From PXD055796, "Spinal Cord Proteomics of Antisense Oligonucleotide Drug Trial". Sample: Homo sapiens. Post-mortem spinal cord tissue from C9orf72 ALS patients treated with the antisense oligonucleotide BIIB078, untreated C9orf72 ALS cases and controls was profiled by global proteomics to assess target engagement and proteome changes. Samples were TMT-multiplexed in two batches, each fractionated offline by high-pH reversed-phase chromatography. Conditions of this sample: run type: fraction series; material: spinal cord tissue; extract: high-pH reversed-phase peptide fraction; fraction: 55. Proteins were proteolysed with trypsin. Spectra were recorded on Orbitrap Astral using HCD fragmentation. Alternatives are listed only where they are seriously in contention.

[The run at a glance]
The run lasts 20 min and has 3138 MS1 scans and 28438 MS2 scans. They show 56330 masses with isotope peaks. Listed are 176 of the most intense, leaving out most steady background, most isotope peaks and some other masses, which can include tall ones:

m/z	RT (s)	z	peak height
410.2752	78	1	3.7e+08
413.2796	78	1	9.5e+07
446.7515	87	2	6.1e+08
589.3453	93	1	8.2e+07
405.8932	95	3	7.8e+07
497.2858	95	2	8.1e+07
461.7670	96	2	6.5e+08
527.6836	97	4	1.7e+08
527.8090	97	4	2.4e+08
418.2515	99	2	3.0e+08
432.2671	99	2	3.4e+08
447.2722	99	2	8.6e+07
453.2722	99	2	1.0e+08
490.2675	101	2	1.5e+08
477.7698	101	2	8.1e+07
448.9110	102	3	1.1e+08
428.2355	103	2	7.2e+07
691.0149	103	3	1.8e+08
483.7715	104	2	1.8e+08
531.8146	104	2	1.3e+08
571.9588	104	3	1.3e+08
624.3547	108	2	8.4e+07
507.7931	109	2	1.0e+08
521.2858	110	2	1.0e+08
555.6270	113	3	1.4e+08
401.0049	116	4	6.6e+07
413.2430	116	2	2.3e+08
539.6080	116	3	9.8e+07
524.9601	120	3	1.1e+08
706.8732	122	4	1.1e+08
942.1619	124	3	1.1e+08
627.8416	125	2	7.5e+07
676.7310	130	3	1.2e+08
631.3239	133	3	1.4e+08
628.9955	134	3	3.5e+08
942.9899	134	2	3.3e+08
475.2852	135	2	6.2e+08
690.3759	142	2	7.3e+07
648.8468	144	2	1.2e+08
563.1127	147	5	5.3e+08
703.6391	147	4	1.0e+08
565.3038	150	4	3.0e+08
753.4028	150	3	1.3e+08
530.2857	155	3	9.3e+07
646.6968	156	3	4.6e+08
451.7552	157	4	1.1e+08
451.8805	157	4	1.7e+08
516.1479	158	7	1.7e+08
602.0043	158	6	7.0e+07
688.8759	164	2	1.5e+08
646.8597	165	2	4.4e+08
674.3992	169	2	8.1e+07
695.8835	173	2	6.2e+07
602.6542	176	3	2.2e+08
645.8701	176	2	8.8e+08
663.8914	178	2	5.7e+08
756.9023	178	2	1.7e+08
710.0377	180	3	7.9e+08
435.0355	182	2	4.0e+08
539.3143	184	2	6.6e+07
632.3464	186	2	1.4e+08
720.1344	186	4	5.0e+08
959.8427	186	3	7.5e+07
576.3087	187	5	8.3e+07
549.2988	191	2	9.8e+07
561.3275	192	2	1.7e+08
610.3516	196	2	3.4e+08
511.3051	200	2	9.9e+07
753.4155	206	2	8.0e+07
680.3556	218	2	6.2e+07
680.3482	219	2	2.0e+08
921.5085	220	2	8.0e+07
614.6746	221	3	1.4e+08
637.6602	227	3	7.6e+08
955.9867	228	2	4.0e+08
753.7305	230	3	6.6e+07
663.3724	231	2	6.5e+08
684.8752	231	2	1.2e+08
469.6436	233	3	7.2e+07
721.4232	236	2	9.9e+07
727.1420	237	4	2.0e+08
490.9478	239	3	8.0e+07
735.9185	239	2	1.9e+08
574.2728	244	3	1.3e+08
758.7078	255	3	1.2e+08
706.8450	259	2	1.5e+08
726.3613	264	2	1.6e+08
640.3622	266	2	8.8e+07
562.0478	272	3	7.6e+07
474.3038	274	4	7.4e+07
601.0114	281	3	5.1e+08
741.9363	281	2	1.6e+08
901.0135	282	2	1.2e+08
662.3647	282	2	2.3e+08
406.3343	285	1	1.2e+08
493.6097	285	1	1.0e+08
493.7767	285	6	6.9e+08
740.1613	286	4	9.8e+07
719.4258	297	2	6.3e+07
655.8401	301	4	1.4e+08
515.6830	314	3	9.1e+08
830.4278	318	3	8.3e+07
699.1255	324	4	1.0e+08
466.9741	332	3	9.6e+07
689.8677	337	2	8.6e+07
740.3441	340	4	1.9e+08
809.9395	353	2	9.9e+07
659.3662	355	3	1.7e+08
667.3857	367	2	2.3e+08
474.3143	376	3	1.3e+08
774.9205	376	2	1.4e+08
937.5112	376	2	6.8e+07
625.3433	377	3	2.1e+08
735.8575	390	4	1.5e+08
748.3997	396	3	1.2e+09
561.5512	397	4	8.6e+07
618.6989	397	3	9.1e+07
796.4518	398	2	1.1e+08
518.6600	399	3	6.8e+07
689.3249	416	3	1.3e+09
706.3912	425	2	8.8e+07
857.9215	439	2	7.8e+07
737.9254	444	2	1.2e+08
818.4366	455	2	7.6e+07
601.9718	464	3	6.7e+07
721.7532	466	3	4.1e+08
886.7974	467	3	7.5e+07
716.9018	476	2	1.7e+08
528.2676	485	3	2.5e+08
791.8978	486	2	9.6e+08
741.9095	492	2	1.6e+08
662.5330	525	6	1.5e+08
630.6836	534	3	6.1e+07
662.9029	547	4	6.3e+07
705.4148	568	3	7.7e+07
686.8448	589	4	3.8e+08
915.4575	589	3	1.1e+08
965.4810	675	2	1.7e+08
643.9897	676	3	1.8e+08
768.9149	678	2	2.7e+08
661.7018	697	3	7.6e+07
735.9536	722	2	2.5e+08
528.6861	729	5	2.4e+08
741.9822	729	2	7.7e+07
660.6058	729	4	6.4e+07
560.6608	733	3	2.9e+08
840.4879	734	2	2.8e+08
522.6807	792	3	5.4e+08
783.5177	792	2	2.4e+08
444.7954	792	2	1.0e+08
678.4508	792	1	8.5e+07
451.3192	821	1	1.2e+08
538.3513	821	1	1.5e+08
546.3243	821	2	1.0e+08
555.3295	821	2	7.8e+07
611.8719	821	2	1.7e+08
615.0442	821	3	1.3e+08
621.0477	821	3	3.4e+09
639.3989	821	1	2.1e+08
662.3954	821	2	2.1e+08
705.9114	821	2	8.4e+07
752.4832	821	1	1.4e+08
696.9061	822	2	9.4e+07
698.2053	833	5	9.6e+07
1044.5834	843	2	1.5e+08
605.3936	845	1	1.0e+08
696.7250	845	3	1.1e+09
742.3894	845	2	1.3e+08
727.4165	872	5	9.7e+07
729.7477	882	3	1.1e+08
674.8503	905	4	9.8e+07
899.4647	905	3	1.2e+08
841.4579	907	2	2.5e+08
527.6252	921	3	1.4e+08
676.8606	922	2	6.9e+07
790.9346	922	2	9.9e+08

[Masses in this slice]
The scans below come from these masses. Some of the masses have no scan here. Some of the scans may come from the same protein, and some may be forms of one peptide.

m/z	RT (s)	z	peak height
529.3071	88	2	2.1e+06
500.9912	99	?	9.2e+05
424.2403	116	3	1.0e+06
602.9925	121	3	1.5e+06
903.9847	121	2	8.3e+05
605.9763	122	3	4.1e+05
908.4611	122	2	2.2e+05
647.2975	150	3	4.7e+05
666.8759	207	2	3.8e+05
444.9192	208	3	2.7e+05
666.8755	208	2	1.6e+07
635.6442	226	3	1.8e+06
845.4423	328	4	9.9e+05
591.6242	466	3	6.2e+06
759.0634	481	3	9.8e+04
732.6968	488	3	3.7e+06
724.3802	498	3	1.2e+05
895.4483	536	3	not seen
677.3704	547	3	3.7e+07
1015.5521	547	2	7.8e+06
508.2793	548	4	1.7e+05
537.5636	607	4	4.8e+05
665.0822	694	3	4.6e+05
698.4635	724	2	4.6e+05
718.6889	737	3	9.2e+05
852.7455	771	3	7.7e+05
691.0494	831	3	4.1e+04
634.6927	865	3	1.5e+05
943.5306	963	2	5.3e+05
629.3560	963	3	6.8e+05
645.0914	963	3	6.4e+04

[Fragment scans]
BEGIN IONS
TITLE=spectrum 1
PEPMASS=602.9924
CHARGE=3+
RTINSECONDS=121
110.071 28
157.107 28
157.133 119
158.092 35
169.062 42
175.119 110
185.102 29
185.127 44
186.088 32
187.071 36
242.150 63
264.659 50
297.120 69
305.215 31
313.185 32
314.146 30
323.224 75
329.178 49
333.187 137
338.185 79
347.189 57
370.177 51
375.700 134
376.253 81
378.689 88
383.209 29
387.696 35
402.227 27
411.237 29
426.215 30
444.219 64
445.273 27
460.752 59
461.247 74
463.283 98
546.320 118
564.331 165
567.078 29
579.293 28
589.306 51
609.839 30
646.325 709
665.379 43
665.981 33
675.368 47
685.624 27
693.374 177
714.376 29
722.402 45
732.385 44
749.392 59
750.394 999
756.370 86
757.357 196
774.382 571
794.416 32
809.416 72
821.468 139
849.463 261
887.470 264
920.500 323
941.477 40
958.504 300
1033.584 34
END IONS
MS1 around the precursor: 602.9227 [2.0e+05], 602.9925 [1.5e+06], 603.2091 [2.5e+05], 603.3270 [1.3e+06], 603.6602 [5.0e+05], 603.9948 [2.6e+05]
Peaks accounted for: 175.119: y1, 333.187: y3, 461.247: y4, 589.306: y5, 646.325: y6, 774.382: y7, 387.696: y7^2+, 887.470: y8, 958.504: y9, 376.253: b1, 463.283: b2, 564.331: b3, 693.374: b4, 750.394: b5, 849.463: b6, 920.500: b7, 1033.584: b8, 157.107: y1-18, 158.092: y1-17, 444.219: y4-17, 756.370: y7-18, 757.357: y7-17, 378.689: y7-18^2+, 941.477: y9-17, 445.273: b2-18, 546.320: b3-18, 675.368: b4-18, 732.385: b5-18, 665.379: a4, 722.402: a5, 821.468: a6, 157.133: int. AI-28, 169.062: int. EG-18, 185.127: int. AI, 186.088: int. QG, 187.071: int. EG, 242.150: int. IQ, 313.185: int. AIQ, 314.146: int. QGQ, 305.215: intact tag
Best candidate: (+304.21)-ASTEGVAIQGQQGTR
Confidence in the match: 0.99
Other possibilities: none in contention
Protein: Nuclear pore complex protein Nup205 (NUP205, Q92621)

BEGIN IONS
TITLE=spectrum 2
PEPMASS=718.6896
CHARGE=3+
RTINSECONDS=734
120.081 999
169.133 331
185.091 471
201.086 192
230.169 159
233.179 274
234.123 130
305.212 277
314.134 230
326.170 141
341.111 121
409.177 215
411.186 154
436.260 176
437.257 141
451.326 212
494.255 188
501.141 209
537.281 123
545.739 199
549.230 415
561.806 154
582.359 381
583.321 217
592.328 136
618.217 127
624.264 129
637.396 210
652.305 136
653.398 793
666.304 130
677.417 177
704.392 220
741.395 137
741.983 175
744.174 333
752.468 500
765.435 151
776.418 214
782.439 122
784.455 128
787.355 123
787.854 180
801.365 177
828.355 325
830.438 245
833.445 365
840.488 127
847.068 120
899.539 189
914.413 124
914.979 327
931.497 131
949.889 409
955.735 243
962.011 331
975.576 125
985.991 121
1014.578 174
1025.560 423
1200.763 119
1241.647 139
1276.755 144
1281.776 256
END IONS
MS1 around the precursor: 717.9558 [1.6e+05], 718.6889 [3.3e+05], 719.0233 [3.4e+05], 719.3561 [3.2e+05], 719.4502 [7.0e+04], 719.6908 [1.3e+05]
Peaks accounted for: 451.326: y1, 582.359: y2, 653.398: y3, 752.468: y4, 899.539: y5, 185.091: b2, 314.134: b3, 411.186: b4, 326.170: int. EPV, 120.081: immonium F, 305.212: intact tag
Best candidate: (+42.01)-AAEPVEDNC(+57.02)INFVAMK(+304.21)
Confidence in the match: 0.99
Other possibilities: none in contention
Protein: Interleukin-18 (IL18, Q14116)

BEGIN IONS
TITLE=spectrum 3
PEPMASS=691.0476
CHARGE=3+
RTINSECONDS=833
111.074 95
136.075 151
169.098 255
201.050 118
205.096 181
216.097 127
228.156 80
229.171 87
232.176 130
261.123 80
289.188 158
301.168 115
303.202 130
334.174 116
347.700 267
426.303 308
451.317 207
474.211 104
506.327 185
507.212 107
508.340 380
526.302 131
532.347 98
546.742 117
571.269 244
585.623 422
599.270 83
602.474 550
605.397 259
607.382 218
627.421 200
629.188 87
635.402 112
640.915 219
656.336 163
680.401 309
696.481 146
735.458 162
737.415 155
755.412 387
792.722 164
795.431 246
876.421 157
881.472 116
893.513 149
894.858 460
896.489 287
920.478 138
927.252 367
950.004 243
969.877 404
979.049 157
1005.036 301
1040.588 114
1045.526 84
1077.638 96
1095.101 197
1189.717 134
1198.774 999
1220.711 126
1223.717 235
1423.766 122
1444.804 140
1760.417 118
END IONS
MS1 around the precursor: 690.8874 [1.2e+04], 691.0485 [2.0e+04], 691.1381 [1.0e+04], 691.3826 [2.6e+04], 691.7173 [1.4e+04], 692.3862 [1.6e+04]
Peaks accounted for: none
Best candidate: no reliable match

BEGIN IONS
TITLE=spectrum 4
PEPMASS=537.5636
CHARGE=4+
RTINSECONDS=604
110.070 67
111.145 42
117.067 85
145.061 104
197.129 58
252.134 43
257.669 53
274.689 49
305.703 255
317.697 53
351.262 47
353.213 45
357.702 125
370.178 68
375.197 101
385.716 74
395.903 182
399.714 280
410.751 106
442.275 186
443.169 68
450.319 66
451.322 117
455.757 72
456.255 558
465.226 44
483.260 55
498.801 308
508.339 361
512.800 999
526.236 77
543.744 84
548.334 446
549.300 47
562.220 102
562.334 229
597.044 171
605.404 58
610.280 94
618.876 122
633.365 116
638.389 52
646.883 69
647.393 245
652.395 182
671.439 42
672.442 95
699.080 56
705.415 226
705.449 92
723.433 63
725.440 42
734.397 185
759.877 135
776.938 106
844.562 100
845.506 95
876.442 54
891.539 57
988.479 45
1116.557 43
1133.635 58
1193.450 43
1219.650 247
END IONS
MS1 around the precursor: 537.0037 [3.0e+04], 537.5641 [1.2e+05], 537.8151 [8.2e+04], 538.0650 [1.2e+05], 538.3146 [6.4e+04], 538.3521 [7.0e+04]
Peaks accounted for: 451.322: y1, 508.339: y2, 652.395: y4, 723.433: y5, 442.275: b1, 638.389: b3, 399.714: b4^2+, 456.255: b5^2+, 512.800: b6^2+, 562.334: b7^2+, 618.876: b8^2+, 647.393: b9^2+, 776.938: b12^2+, 317.697: y4-18^2+, 705.415: y5-18, 353.213: y5-18^2+, 117.067: int. GS-28, 145.061: int. GS, 197.129: int. PV, 110.070: immonium H
Best candidate: (+304.21)-HPVC(+57.02)LLVLGMAGSGK(+304.21)
Confidence in the match: 0.99
Other possibilities: none in contention
Protein: GPN-loop GTPase 1 (GPN1, Q9HCN4)

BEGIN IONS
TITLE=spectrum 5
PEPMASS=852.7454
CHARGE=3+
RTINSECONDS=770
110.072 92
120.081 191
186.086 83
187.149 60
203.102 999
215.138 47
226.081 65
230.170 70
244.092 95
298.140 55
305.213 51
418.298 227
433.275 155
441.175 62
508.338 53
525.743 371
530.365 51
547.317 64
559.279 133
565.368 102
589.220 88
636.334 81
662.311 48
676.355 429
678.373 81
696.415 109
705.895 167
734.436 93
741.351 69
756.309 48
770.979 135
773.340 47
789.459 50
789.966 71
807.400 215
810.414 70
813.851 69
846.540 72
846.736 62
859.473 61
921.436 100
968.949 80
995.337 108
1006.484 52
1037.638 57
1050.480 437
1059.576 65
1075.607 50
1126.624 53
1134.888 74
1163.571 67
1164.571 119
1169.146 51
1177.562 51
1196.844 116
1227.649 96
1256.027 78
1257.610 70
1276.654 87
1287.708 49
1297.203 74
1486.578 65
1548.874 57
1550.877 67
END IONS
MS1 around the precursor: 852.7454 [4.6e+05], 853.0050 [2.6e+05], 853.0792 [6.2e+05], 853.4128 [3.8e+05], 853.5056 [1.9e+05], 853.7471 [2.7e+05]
Peaks accounted for: 203.102: y2, 433.275: b1, 547.317: b2, 676.355: b3, 807.400: b4, 921.436: b5, 1050.480: b6, 1163.571: b7, 1276.654: b8, 846.736: precursor-18^3+, 120.081: immonium F, 305.213: intact tag
Best candidate: (+304.21)-QNEMNELISDSGQNAITGFPS
Confidence in the match: 0.90
Other possibilities: none in contention
Protein: Gap junction beta-6 protein (GJB6, O95452)
Another precursor seems to contribute: (+304.21)-LFMYGPLAGK(+304.21) [z=2] - 508.338: y2, 565.368: b2, 846.540: y6, 859.473: b4, 1126.624: b7, 1287.708: y9

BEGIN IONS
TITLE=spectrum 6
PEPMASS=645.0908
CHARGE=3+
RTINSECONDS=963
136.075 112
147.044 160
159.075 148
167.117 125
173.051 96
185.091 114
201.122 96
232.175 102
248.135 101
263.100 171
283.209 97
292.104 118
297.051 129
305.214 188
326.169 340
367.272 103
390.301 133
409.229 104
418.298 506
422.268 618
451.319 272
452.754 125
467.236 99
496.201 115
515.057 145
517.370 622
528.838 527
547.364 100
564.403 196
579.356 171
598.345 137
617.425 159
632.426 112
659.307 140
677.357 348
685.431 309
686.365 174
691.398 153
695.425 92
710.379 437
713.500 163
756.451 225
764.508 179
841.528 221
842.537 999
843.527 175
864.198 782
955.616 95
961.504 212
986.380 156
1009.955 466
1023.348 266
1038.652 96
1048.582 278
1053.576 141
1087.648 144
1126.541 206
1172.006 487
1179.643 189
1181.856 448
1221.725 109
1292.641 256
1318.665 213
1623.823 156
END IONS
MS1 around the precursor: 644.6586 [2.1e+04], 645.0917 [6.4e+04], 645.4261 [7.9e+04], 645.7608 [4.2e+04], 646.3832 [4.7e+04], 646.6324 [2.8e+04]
Peaks accounted for: 451.319: y1, 564.403: y2, 764.508: y4, 418.298: b1, 517.370: b2, 713.500: b4, 842.537: b5, 955.616: b6, 1038.652: b7-18, 390.301: a1, 326.169: int. PVE, 305.214: intact tag
Best candidate: (+304.21)-IVPVEITISLLK(+304.21)
Confidence in the match: 0.99
Other possibilities: none in contention
Protein: UMP-CMP kinase (CMPK1, P30085)

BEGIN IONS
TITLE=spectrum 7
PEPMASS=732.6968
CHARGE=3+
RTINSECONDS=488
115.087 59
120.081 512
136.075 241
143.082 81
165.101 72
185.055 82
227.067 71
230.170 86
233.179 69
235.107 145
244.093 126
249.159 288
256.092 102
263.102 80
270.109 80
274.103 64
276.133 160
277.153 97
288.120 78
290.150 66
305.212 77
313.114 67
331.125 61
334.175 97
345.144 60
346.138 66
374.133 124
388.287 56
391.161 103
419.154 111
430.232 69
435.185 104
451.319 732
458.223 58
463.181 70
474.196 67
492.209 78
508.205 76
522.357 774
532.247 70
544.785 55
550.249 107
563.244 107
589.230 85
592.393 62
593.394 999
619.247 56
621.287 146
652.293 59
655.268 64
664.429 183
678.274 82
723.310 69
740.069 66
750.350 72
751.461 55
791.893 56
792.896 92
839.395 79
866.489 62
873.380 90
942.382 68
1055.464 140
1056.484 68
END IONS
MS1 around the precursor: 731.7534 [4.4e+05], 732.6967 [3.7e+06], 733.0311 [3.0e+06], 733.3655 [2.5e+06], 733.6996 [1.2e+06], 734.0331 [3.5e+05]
Peaks accounted for: 451.319: y1, 522.357: y2, 593.394: y3, 664.429: y4, 751.461: y5, 866.489: y6, 277.153: b2, 334.175: b3, 550.249: b5, 621.287: b6, 839.395: b8, 1055.464: b10, 750.350: b7-18, 249.159: a2, 115.087: int. AA-28, 143.082: int. AA, 235.107: int. DF-28, 244.093: int. QD, 256.092: int. GSE-18, 263.102: int. DF, 270.109: int. SEA-18, 274.103: int. GSE, 276.133: int. FQ, 288.120: int. SEA, 290.150: int. AFA, 313.114: int. QDS-18, 331.125: int. QDS, 391.161: int. DFQ, 435.185: int. SEAF, 492.209: int. TDFQ, 120.081: immonium F, 136.075: immonium Y, 305.212: intact tag
Best candidate: LYGSEAFATDFQDSAAAK(+304.21)
Confidence in the match: 0.99
Other possibilities: none in contention
Protein: Alpha-1-antichymotrypsin (SERPINA3, P01011)

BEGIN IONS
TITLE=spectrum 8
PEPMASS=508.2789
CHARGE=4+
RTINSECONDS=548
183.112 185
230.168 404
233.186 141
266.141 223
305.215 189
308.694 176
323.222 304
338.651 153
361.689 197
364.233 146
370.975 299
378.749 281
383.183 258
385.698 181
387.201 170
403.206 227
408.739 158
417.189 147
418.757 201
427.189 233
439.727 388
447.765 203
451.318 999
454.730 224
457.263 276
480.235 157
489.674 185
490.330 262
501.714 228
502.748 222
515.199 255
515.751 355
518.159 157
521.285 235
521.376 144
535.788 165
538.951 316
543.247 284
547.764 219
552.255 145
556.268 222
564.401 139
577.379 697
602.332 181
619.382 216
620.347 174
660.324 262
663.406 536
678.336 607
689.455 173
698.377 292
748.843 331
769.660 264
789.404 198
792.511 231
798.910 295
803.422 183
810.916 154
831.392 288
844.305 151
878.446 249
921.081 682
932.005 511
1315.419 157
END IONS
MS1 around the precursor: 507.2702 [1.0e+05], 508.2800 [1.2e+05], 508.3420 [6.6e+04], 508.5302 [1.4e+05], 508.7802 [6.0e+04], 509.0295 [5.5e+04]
Peaks accounted for: 451.318: y1, 564.401: y2, 792.511: y4, 620.347: y8^2+, 878.446: b5, 521.285: a2, 305.215: intact tag
Best candidate: (+304.21)-DEELSC(+57.02)TVVELK(+304.21)
Confidence in the match: 0.99
Other possibilities: none in contention
Protein: Alpha-1-antichymotrypsin (SERPINA3, P01011)

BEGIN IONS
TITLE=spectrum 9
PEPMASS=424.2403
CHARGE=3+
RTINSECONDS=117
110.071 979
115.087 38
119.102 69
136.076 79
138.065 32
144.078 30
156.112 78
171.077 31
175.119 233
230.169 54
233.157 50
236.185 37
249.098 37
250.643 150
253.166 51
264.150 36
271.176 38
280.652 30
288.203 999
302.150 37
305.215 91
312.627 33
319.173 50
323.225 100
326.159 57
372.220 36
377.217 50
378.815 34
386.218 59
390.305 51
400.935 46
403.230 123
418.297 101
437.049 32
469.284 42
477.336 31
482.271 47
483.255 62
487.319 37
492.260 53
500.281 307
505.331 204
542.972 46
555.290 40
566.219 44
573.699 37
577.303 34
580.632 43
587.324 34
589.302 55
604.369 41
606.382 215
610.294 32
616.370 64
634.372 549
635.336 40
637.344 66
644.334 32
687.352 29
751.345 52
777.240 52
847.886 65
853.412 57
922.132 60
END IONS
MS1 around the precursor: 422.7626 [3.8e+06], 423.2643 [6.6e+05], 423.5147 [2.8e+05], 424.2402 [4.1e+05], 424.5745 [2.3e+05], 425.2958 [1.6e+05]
Peaks accounted for: 175.119: y1, 288.203: y2, 403.230: y3, 500.281: y4, 250.643: y4^2+, 637.344: y5, 319.173: y5^2+, 853.412: y7, 418.297: b1, 505.331: b2, 634.372: b3, 386.218: b4^2+, 492.260: b6^2+, 271.176: y2-17, 482.271: y4-18, 483.255: y4-17, 487.319: b2-18, 616.370: b3-18, 377.217: b4-18^2+, 390.305: a1, 477.336: a2, 606.382: a3, 110.071: immonium H, 305.215: intact tag
Best candidate: (+304.21)-LSEHPDIR
Confidence in the match: 0.99
Other possibilities: none in contention
Protein: Mitochondrial 10-formyltetrahydrofolate dehydrogenase (ALDH1L2, Q3SY69)

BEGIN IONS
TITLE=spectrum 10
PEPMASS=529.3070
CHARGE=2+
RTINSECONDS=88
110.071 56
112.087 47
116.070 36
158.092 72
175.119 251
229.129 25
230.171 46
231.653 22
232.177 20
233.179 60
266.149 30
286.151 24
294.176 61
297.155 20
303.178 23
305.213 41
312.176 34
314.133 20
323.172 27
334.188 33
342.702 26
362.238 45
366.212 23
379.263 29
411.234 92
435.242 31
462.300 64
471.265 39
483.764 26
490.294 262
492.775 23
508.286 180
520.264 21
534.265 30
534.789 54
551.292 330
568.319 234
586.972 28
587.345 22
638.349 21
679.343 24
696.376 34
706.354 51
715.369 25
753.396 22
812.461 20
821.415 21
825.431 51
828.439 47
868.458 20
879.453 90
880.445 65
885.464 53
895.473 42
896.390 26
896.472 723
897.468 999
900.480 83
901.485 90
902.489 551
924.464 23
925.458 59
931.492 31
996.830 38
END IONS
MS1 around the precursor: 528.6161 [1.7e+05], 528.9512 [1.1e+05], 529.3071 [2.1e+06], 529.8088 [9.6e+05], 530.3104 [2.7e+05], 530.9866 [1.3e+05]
Peaks accounted for: 175.119: y1, 303.178: y3, 471.265: y5, 568.319: y6, 696.376: y7, 362.238: b1, 490.294: b2, 587.345: b3, 812.461: b6, 158.092: y1-17, 229.129: y2-17, 286.151: y3-17, 551.292: y6-17, 679.343: y7-17, 462.300: a2, 266.149: int. PPA, 297.155: int. PAGA, 323.172: int. QPP, 112.087: immonium R-17, 305.213: intact tag
Best candidate: (+304.21)-GQPPAGAR
Confidence in the match: 0.99
Other possibilities: none in contention
Protein: MAP6 domain-containing protein 1 (MAP6D1, Q9H9H5)

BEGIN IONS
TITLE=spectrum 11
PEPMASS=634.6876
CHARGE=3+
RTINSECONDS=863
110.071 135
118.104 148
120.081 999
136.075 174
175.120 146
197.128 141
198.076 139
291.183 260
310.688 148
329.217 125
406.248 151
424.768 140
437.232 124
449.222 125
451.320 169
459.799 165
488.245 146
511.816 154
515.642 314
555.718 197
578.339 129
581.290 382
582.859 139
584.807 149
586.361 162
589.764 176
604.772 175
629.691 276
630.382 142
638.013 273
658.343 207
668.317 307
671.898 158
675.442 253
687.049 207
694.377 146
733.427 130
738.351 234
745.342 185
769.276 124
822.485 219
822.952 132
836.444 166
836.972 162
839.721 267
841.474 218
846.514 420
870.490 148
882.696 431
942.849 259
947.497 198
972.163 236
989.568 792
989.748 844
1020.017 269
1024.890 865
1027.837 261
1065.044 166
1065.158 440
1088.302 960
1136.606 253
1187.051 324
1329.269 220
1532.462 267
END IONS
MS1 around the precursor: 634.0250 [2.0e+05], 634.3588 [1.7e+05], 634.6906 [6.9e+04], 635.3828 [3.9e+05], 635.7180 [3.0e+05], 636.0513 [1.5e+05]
Peaks accounted for: 175.120: y1, 586.361: y5, 733.427: y6, 846.514: y7, 581.290: b2, 694.377: b3, 120.081: immonium F
Best candidate: (+304.21)-M(+15.99)ELFSQLFIQAVR
Confidence in the match: 0.90
Other possibilities: none in contention
Protein: Cancer-related nucleoside-triphosphatase (NTPCR, Q9BSD7)

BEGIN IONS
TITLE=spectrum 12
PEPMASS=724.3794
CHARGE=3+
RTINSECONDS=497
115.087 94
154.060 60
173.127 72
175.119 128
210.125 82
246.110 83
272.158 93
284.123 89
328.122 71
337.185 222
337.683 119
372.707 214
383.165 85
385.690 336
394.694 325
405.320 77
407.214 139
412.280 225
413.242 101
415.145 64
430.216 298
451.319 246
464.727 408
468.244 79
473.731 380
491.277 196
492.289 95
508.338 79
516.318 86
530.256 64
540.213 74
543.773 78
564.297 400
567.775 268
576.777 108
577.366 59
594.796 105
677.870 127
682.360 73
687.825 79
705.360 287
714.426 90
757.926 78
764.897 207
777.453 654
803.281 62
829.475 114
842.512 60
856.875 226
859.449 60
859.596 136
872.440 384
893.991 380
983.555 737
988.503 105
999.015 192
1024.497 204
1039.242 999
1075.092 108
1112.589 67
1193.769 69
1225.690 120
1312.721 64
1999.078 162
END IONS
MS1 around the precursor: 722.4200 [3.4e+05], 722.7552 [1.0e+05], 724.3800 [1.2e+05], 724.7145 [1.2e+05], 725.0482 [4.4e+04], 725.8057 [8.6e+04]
Peaks accounted for: 175.119: y1, 516.318: y4, 829.475: y7, 983.555: y9, 492.289: y9^2+, 1112.589: y10, 1225.690: y11, 1312.721: y12, 564.297: b3, 394.694: b5^2+, 430.216: b6^2+, 473.731: b7^2+, 594.796: b9^2+, 999.015: b17^2+, 385.690: b5-18^2+, 464.727: b7-18^2+, 246.110: int. SAS, 284.123: int. EPG, 413.242: int. AELV, 468.244: int. PGELA
Best candidate: (+304.21)-GSDHSASLEPGELAELVR
Confidence in the match: 0.99
Other possibilities: none in contention
Protein: N-acetylneuraminate-9-phosphate synthase (NANS, Q9NR45)

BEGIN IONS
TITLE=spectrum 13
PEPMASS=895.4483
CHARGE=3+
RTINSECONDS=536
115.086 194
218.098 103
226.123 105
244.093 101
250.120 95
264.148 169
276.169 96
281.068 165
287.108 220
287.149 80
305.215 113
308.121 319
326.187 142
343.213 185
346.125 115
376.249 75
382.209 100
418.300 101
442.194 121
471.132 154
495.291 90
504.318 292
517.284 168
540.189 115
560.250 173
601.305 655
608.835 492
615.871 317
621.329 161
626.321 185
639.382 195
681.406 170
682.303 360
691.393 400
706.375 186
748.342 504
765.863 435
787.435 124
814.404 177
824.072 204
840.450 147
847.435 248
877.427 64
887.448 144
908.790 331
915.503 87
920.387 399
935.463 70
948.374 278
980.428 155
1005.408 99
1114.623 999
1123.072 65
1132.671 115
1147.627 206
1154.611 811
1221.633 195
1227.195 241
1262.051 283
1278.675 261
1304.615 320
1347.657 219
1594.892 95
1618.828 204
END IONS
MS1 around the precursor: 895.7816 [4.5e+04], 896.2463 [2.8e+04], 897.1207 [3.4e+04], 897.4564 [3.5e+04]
Peaks accounted for: 343.213: y3, 626.321: y6, 814.404: y8, 1154.611: y11, 376.249: b1, 504.318: b2, 787.435: b4, 915.503: b5, 326.187: y3-17, 305.215: intact tag
Best candidate: (+304.21)-AQWPQSEDEGPLNLTSGPEPAR with an M+1 precursor
Confidence in the match: 0.75
Other possibilities: none in contention
Protein: Protein Wiz (WIZ, O95785), if the peptide is right

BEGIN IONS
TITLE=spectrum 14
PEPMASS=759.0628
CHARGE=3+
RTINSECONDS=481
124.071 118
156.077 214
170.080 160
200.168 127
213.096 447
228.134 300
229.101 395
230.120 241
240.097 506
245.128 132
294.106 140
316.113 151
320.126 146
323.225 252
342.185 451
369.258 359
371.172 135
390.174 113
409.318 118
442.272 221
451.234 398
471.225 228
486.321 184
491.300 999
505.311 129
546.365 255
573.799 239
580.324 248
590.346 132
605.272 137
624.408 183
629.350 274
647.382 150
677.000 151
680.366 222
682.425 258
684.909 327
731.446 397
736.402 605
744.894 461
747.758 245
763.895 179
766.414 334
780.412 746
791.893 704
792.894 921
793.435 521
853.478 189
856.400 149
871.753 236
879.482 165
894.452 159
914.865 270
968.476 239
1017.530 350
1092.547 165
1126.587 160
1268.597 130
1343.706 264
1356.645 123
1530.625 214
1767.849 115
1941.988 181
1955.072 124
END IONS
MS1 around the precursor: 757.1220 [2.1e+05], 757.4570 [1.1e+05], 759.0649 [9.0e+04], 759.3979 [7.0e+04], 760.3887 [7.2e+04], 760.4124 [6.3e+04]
Peaks accounted for: 369.258: b1^2+, 491.300: b3^2+, 744.894: b7^2+, 780.412: b8^2+, 894.452: b10^2+, 228.134: y2-18
Best candidate: (+304.21)-K(+304.21)EDYNETAPMLEQV
Confidence in the match: 0.90
Other possibilities: none in contention
Protein: Isoform 2 of PHD finger protein 20-like protein 1 (PHF20L1, A8MW92-2)

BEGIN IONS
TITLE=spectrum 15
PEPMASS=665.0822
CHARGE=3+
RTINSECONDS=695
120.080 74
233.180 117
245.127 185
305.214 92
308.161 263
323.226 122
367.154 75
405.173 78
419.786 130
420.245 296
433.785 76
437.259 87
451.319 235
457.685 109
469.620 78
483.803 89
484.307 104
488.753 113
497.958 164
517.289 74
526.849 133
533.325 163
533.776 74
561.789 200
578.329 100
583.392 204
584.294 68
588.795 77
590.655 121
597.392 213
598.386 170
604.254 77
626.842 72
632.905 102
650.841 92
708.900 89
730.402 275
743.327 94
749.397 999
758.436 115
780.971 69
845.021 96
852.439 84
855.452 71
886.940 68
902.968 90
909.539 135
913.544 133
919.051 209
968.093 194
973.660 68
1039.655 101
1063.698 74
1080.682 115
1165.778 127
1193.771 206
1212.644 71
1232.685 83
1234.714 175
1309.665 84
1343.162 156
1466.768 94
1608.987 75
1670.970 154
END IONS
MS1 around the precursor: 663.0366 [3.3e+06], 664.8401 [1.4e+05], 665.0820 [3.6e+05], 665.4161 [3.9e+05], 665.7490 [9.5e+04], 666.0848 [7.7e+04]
Peaks accounted for: 451.319: y1, 598.386: y2, 913.544: y5, 433.785: b2^2+, 484.307: b3^2+, 1080.682: b4, 1193.771: b5, 597.392: b5^2+, 632.905: b6^2+, 1165.778: a5, 120.080: immonium F, 305.214: intact tag
Best candidate: (+304.21)-K(+304.21)ETLLAMFK(+304.21)
Confidence in the match: 0.99
Other possibilities: none in contention
Protein: Threonine--tRNA ligase 1, cytoplasmic (TARS1, P26639)

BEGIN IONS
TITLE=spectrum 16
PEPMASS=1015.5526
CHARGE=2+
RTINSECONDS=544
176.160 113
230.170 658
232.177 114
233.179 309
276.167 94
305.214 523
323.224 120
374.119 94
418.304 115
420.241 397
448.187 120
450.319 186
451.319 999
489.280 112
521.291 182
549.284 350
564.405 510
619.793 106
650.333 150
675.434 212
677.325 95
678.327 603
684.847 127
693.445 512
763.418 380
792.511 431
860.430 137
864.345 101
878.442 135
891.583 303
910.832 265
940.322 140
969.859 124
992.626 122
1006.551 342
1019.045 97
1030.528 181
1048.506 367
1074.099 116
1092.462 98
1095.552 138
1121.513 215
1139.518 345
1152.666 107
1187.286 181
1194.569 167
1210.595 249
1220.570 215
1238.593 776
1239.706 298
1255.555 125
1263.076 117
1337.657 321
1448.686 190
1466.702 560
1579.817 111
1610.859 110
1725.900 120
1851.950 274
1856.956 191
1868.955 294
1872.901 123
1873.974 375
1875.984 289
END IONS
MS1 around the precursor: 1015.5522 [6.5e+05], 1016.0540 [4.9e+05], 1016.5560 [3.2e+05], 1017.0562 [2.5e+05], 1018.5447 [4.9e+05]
Same neutral mass as scan 8, at another charge and at about the same time. Recurring here: that scan's b5, y1, y2 and y4.
Peaks accounted for: 451.319: y1, 564.405: y2, 693.445: y3, 792.511: y4, 891.583: y5, 992.626: y6, 1152.666: y7, 1239.706: y8, 1610.859: y11, 420.241: b1, 549.284: b2, 678.327: b3, 878.442: b5, 1139.518: b7, 1238.593: b8, 1337.657: b9, 1466.702: b10, 675.434: y3-18, 860.430: b5-18, 1121.513: b7-18, 1220.570: b8-18, 1448.686: b10-18, 521.291: a2, 650.333: a3, 1210.595: a8, 1006.551: precursor-18^2+, 448.187: int. SC(+57.02)TV, 305.214: intact tag
Best candidate: (+304.21)-DEELSC(+57.02)TVVELK(+304.21)
Confidence in the match: 0.99
Other possibilities: none in contention
Protein: Alpha-1-antichymotrypsin (SERPINA3, P01011)

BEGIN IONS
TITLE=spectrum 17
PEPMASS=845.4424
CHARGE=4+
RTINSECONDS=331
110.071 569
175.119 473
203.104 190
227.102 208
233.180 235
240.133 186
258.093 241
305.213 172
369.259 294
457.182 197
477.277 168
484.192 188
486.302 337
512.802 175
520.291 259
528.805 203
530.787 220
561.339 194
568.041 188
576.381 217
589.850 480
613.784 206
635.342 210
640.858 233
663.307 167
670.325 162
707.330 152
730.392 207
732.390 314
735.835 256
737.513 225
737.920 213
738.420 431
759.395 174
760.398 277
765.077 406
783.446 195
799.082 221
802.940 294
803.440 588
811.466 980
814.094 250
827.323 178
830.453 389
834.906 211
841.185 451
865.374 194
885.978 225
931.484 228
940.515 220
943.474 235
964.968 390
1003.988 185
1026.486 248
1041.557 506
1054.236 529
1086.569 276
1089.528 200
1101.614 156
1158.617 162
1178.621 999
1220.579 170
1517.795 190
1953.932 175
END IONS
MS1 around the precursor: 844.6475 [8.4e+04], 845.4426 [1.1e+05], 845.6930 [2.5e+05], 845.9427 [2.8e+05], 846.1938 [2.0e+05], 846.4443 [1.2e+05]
Peaks accounted for: 175.119: y1, 486.302: y4, 811.466: y7, 940.515: y8, 1041.557: y9, 1178.621: y10, 1517.795: y13, 759.395: y13^2+, 737.513: b1, 369.259: b1^2+, 561.339: b5^2+, 589.850: b6^2+, 738.420: b9^2+, 802.940: b10^2+, 931.484: b12^2+, 943.474: y16-18^2+, 841.185: precursor-17^4+, 227.102: int. PE, 110.071: immonium H, 305.213: intact tag
Best candidate: (+304.21)-K(+304.21)PEASGPEAEPC(+57.02)PELHTEPVEPLTR
Confidence in the match: 0.99
Other possibilities: none in contention
Protein: WD repeat-containing protein 91 (WDR91, A4D1P6)

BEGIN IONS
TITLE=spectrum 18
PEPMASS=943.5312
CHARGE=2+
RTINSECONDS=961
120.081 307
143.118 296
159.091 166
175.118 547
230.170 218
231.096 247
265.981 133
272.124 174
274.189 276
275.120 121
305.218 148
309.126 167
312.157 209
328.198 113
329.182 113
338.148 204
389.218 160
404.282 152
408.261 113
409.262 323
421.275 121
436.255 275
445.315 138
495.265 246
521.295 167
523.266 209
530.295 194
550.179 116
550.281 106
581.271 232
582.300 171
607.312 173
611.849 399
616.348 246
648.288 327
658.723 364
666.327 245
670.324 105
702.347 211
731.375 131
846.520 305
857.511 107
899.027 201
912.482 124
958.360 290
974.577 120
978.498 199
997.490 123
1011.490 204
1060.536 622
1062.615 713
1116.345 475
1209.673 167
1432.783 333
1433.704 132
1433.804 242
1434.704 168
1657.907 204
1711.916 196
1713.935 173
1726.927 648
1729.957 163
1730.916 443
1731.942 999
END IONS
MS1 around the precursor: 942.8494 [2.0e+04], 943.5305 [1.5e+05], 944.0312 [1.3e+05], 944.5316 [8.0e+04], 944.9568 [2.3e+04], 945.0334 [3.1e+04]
Peaks accounted for: 175.118: y1, 274.189: y2, 846.520: y7, 974.577: y8, 436.255: b1, 912.482: b5, 328.198: y3-17, 1432.783: y12-18, 408.261: a1, 120.081: immonium F
Best candidate: (+304.21)-MELFSQLFIQAVR
Confidence in the match: 0.90
Other possibilities: none in contention
Protein: Cancer-related nucleoside-triphosphatase (NTPCR, Q9BSD7)

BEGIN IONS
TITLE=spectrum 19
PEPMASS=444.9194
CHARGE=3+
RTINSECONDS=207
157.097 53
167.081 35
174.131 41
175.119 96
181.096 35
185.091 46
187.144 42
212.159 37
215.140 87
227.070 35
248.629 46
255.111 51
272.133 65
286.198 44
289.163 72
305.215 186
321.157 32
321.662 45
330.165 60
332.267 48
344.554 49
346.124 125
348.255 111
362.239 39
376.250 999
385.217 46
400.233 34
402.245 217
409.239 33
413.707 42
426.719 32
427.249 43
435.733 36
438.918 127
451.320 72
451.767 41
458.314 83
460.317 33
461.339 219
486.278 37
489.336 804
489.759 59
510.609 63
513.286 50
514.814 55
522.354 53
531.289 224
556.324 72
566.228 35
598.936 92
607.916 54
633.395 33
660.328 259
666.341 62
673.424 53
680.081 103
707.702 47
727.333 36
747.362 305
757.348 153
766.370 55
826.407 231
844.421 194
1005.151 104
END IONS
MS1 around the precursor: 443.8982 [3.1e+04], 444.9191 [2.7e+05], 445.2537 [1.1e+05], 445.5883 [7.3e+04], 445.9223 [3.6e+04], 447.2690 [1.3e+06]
Peaks accounted for: 175.119: y1, 289.163: y2, 402.245: y3, 531.289: y4, 660.328: y5, 747.362: y6, 844.421: y7, 376.250: b1, 489.336: b2, 673.424: b4, 272.133: y2-17, 385.217: y3-17, 513.286: y4-18, 321.662: y5-18^2+, 826.407: y7-18, 413.707: y7-18^2+, 348.255: a1, 461.339: a2, 438.918: precursor-18^3+, 157.097: int. PS-28, 167.081: int. PS-18, 185.091: int. PS, 346.124: int. SEE, 305.215: intact tag
Best candidate: (+304.21)-ALPSEELNR
Confidence in the match: 0.99
Other possibilities: none in contention
Protein: Eukaryotic translation initiation factor 4 gamma 1 (EIF4G1, Q04637)

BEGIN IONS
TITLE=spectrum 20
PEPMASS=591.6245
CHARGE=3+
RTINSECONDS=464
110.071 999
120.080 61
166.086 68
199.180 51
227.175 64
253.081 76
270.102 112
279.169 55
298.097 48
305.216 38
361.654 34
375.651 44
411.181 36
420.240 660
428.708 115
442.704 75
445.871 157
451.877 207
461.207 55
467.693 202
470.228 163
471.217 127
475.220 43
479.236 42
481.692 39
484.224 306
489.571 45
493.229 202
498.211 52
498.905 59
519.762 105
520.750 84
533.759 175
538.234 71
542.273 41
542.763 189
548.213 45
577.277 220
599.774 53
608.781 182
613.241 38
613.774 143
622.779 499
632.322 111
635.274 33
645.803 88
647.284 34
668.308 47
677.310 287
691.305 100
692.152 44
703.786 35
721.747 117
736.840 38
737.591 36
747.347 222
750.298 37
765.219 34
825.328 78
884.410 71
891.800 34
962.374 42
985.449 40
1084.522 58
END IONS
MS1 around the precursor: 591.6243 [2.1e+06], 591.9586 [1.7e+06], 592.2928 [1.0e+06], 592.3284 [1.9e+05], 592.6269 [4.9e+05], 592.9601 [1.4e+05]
Peaks accounted for: 166.086: y1, 279.169: y2, 677.310: y11^2+, 451.877: y11^3+, 420.240: b1, 632.322: b3, 747.347: b4, 884.410: b5, 442.704: b5^2+, 985.449: b6, 493.229: b6^2+, 1084.522: b7, 542.763: b7^2+, 622.779: b8^2+, 691.305: b9^2+, 668.308: y11-18^2+, 484.224: b6-18^2+, 533.759: b7-18^2+, 613.774: b8-18^2+, 199.180: int. LL-28, 227.175: int. LL, 270.102: int. C(+57.02)H-28, 298.097: int. C(+57.02)H, 411.181: int. C(+57.02)HL, 498.211: int. HTVC(+57.02), 110.071: immonium H, 120.080: immonium F, 305.216: intact tag
Best candidate: (+304.21)-DPDDHTVC(+57.02)HLLF
Confidence in the match: 0.99
Other possibilities: none in contention
Protein: NADH-cytochrome b5 reductase 3 (CYB5R3, P00387)

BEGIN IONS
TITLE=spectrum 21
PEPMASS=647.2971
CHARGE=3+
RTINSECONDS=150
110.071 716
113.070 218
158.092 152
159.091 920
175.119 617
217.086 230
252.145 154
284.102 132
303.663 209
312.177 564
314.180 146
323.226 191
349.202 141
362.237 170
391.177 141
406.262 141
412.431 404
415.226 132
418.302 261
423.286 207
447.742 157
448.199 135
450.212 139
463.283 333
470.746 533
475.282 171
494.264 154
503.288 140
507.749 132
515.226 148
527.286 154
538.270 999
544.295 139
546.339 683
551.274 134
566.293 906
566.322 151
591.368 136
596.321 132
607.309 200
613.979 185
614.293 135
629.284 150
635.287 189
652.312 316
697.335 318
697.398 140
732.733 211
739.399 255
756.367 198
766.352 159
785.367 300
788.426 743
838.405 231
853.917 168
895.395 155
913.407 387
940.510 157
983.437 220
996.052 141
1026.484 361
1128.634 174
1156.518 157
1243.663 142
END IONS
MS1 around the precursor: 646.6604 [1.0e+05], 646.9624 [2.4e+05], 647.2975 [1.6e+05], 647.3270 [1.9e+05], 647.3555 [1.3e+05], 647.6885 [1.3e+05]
Peaks accounted for: 175.119: y1, 312.177: y2, 538.270: y4, 652.312: y5, 838.405: y6, 1026.484: y8, 406.262: b1, 566.293: b2, 697.335: b3, 913.407: b5, 158.092: y1-17, 635.287: y5-17, 766.352: b4-18, 895.395: b5-18, 110.071: immonium H, 159.091: immonium W
Best candidate: (+304.21)-TC(+57.02)MSESTWNPEHR with an M+1 precursor
Confidence in the match: 0.99
Other possibilities: none in contention
Protein: DENN domain-containing protein 4C (DENND4C, Q5VZ89)

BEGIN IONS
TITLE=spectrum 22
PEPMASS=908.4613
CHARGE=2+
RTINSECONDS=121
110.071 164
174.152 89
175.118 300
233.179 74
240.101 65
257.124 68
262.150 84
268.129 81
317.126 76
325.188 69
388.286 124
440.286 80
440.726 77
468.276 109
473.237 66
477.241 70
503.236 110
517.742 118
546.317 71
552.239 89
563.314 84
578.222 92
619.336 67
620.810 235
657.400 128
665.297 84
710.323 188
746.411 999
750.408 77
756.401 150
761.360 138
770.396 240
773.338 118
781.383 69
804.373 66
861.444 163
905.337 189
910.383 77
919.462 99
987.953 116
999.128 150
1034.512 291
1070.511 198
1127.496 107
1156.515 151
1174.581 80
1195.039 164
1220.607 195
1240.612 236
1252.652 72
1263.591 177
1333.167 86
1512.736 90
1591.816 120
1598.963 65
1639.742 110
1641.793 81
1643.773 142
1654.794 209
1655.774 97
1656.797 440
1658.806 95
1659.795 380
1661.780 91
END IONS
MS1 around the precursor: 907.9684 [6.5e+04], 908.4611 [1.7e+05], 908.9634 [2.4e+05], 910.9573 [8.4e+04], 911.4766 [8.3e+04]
Peaks accounted for: 175.118: y1, 262.150: y2, 477.241: y4, 746.411: y7, 861.444: y8, 468.276: b1, 770.396: b4, 1070.511: b7, 1240.612: b9, 1641.793: b13, 440.286: a1
Best candidate: (+304.21)-YQSSQGDIGVSQSR
Confidence in the match: 0.99
Other possibilities: none in contention
Protein: Protein TANC2 (TANC2, Q9HCD6)

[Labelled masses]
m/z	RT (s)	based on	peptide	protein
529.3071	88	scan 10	(+304.21)-GQPPAGAR	MAP6D1
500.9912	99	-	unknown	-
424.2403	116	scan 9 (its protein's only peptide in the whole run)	(+304.21)-LSEHPDIR	ALDH1L2 (rests on one peptide)
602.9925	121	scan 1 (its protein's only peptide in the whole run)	(+304.21)-ASTEGVAIQGQQGTR	NUP205 (rests on one peptide)
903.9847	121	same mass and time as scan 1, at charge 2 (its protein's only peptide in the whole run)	(+304.21)-ASTEGVAIQGQQGTR	NUP205 (rests on one peptide)
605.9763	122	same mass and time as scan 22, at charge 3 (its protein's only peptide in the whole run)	(+304.21)-YQSSQGDIGVSQSR	TANC2 (rests on one peptide)
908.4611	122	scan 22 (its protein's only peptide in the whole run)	(+304.21)-YQSSQGDIGVSQSR	TANC2 (rests on one peptide)
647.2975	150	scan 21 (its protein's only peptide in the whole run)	(+304.21)-TC(+57.02)MSESTWNPEHR with an M+1 precursor	DENND4C (rests on one peptide)
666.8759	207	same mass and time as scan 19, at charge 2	(+304.21)-ALPSEELNR	EIF4G1
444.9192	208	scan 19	(+304.21)-ALPSEELNR	EIF4G1
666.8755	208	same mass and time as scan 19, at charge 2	(+304.21)-ALPSEELNR	EIF4G1
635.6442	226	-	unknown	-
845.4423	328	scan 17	(+304.21)-K(+304.21)PEASGPEAEPC(+57.02)PELHTEPVEPLTR	WDR91
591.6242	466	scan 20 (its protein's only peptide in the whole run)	(+304.21)-DPDDHTVC(+57.02)HLLF	CYB5R3 (rests on one peptide)
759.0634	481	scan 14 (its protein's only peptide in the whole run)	(+304.21)-K(+304.21)EDYNETAPMLEQV	PHF20L1 (rests on one peptide)
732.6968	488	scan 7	LYGSEAFATDFQDSAAAK(+304.21)	SERPINA3
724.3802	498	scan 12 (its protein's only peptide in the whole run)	(+304.21)-GSDHSASLEPGELAELVR	NANS (rests on one peptide)
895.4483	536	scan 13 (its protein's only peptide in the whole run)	(+304.21)-AQWPQSEDEGPLNLTSGPEPAR with an M+1 precursor (uncertain)	WIZ, if the peptide is right (rests on one peptide)
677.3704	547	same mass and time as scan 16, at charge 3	(+304.21)-DEELSC(+57.02)TVVELK(+304.21)	SERPINA3
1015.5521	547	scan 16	(+304.21)-DEELSC(+57.02)TVVELK(+304.21)	SERPINA3
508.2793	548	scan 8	(+304.21)-DEELSC(+57.02)TVVELK(+304.21)	SERPINA3
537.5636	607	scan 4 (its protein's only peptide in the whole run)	(+304.21)-HPVC(+57.02)LLVLGMAGSGK(+304.21)	GPN1 (rests on one peptide)
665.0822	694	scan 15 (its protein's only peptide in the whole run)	(+304.21)-K(+304.21)ETLLAMFK(+304.21)	TARS1 (rests on one peptide)
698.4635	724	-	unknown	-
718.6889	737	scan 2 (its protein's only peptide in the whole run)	(+42.01)-AAEPVEDNC(+57.02)INFVAMK(+304.21)	IL18 (rests on one peptide)
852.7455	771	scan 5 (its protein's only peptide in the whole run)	(+304.21)-QNEMNELISDSGQNAITGFPS	GJB6 (rests on one peptide)
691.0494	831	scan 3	unknown	-
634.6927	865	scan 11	(+304.21)-M(+15.99)ELFSQLFIQAVR	NTPCR
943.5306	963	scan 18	(+304.21)-MELFSQLFIQAVR	NTPCR
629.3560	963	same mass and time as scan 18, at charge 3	(+304.21)-MELFSQLFIQAVR	NTPCR
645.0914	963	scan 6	(+304.21)-IVPVEITISLLK(+304.21)	CMPK1

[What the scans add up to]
- Scans 7, 8 and 16: 2 peptides of Alpha-1-antichymotrypsin (SERPINA3, P01011). These scans cover residues 160-177 and 256-267 of its 423 residues.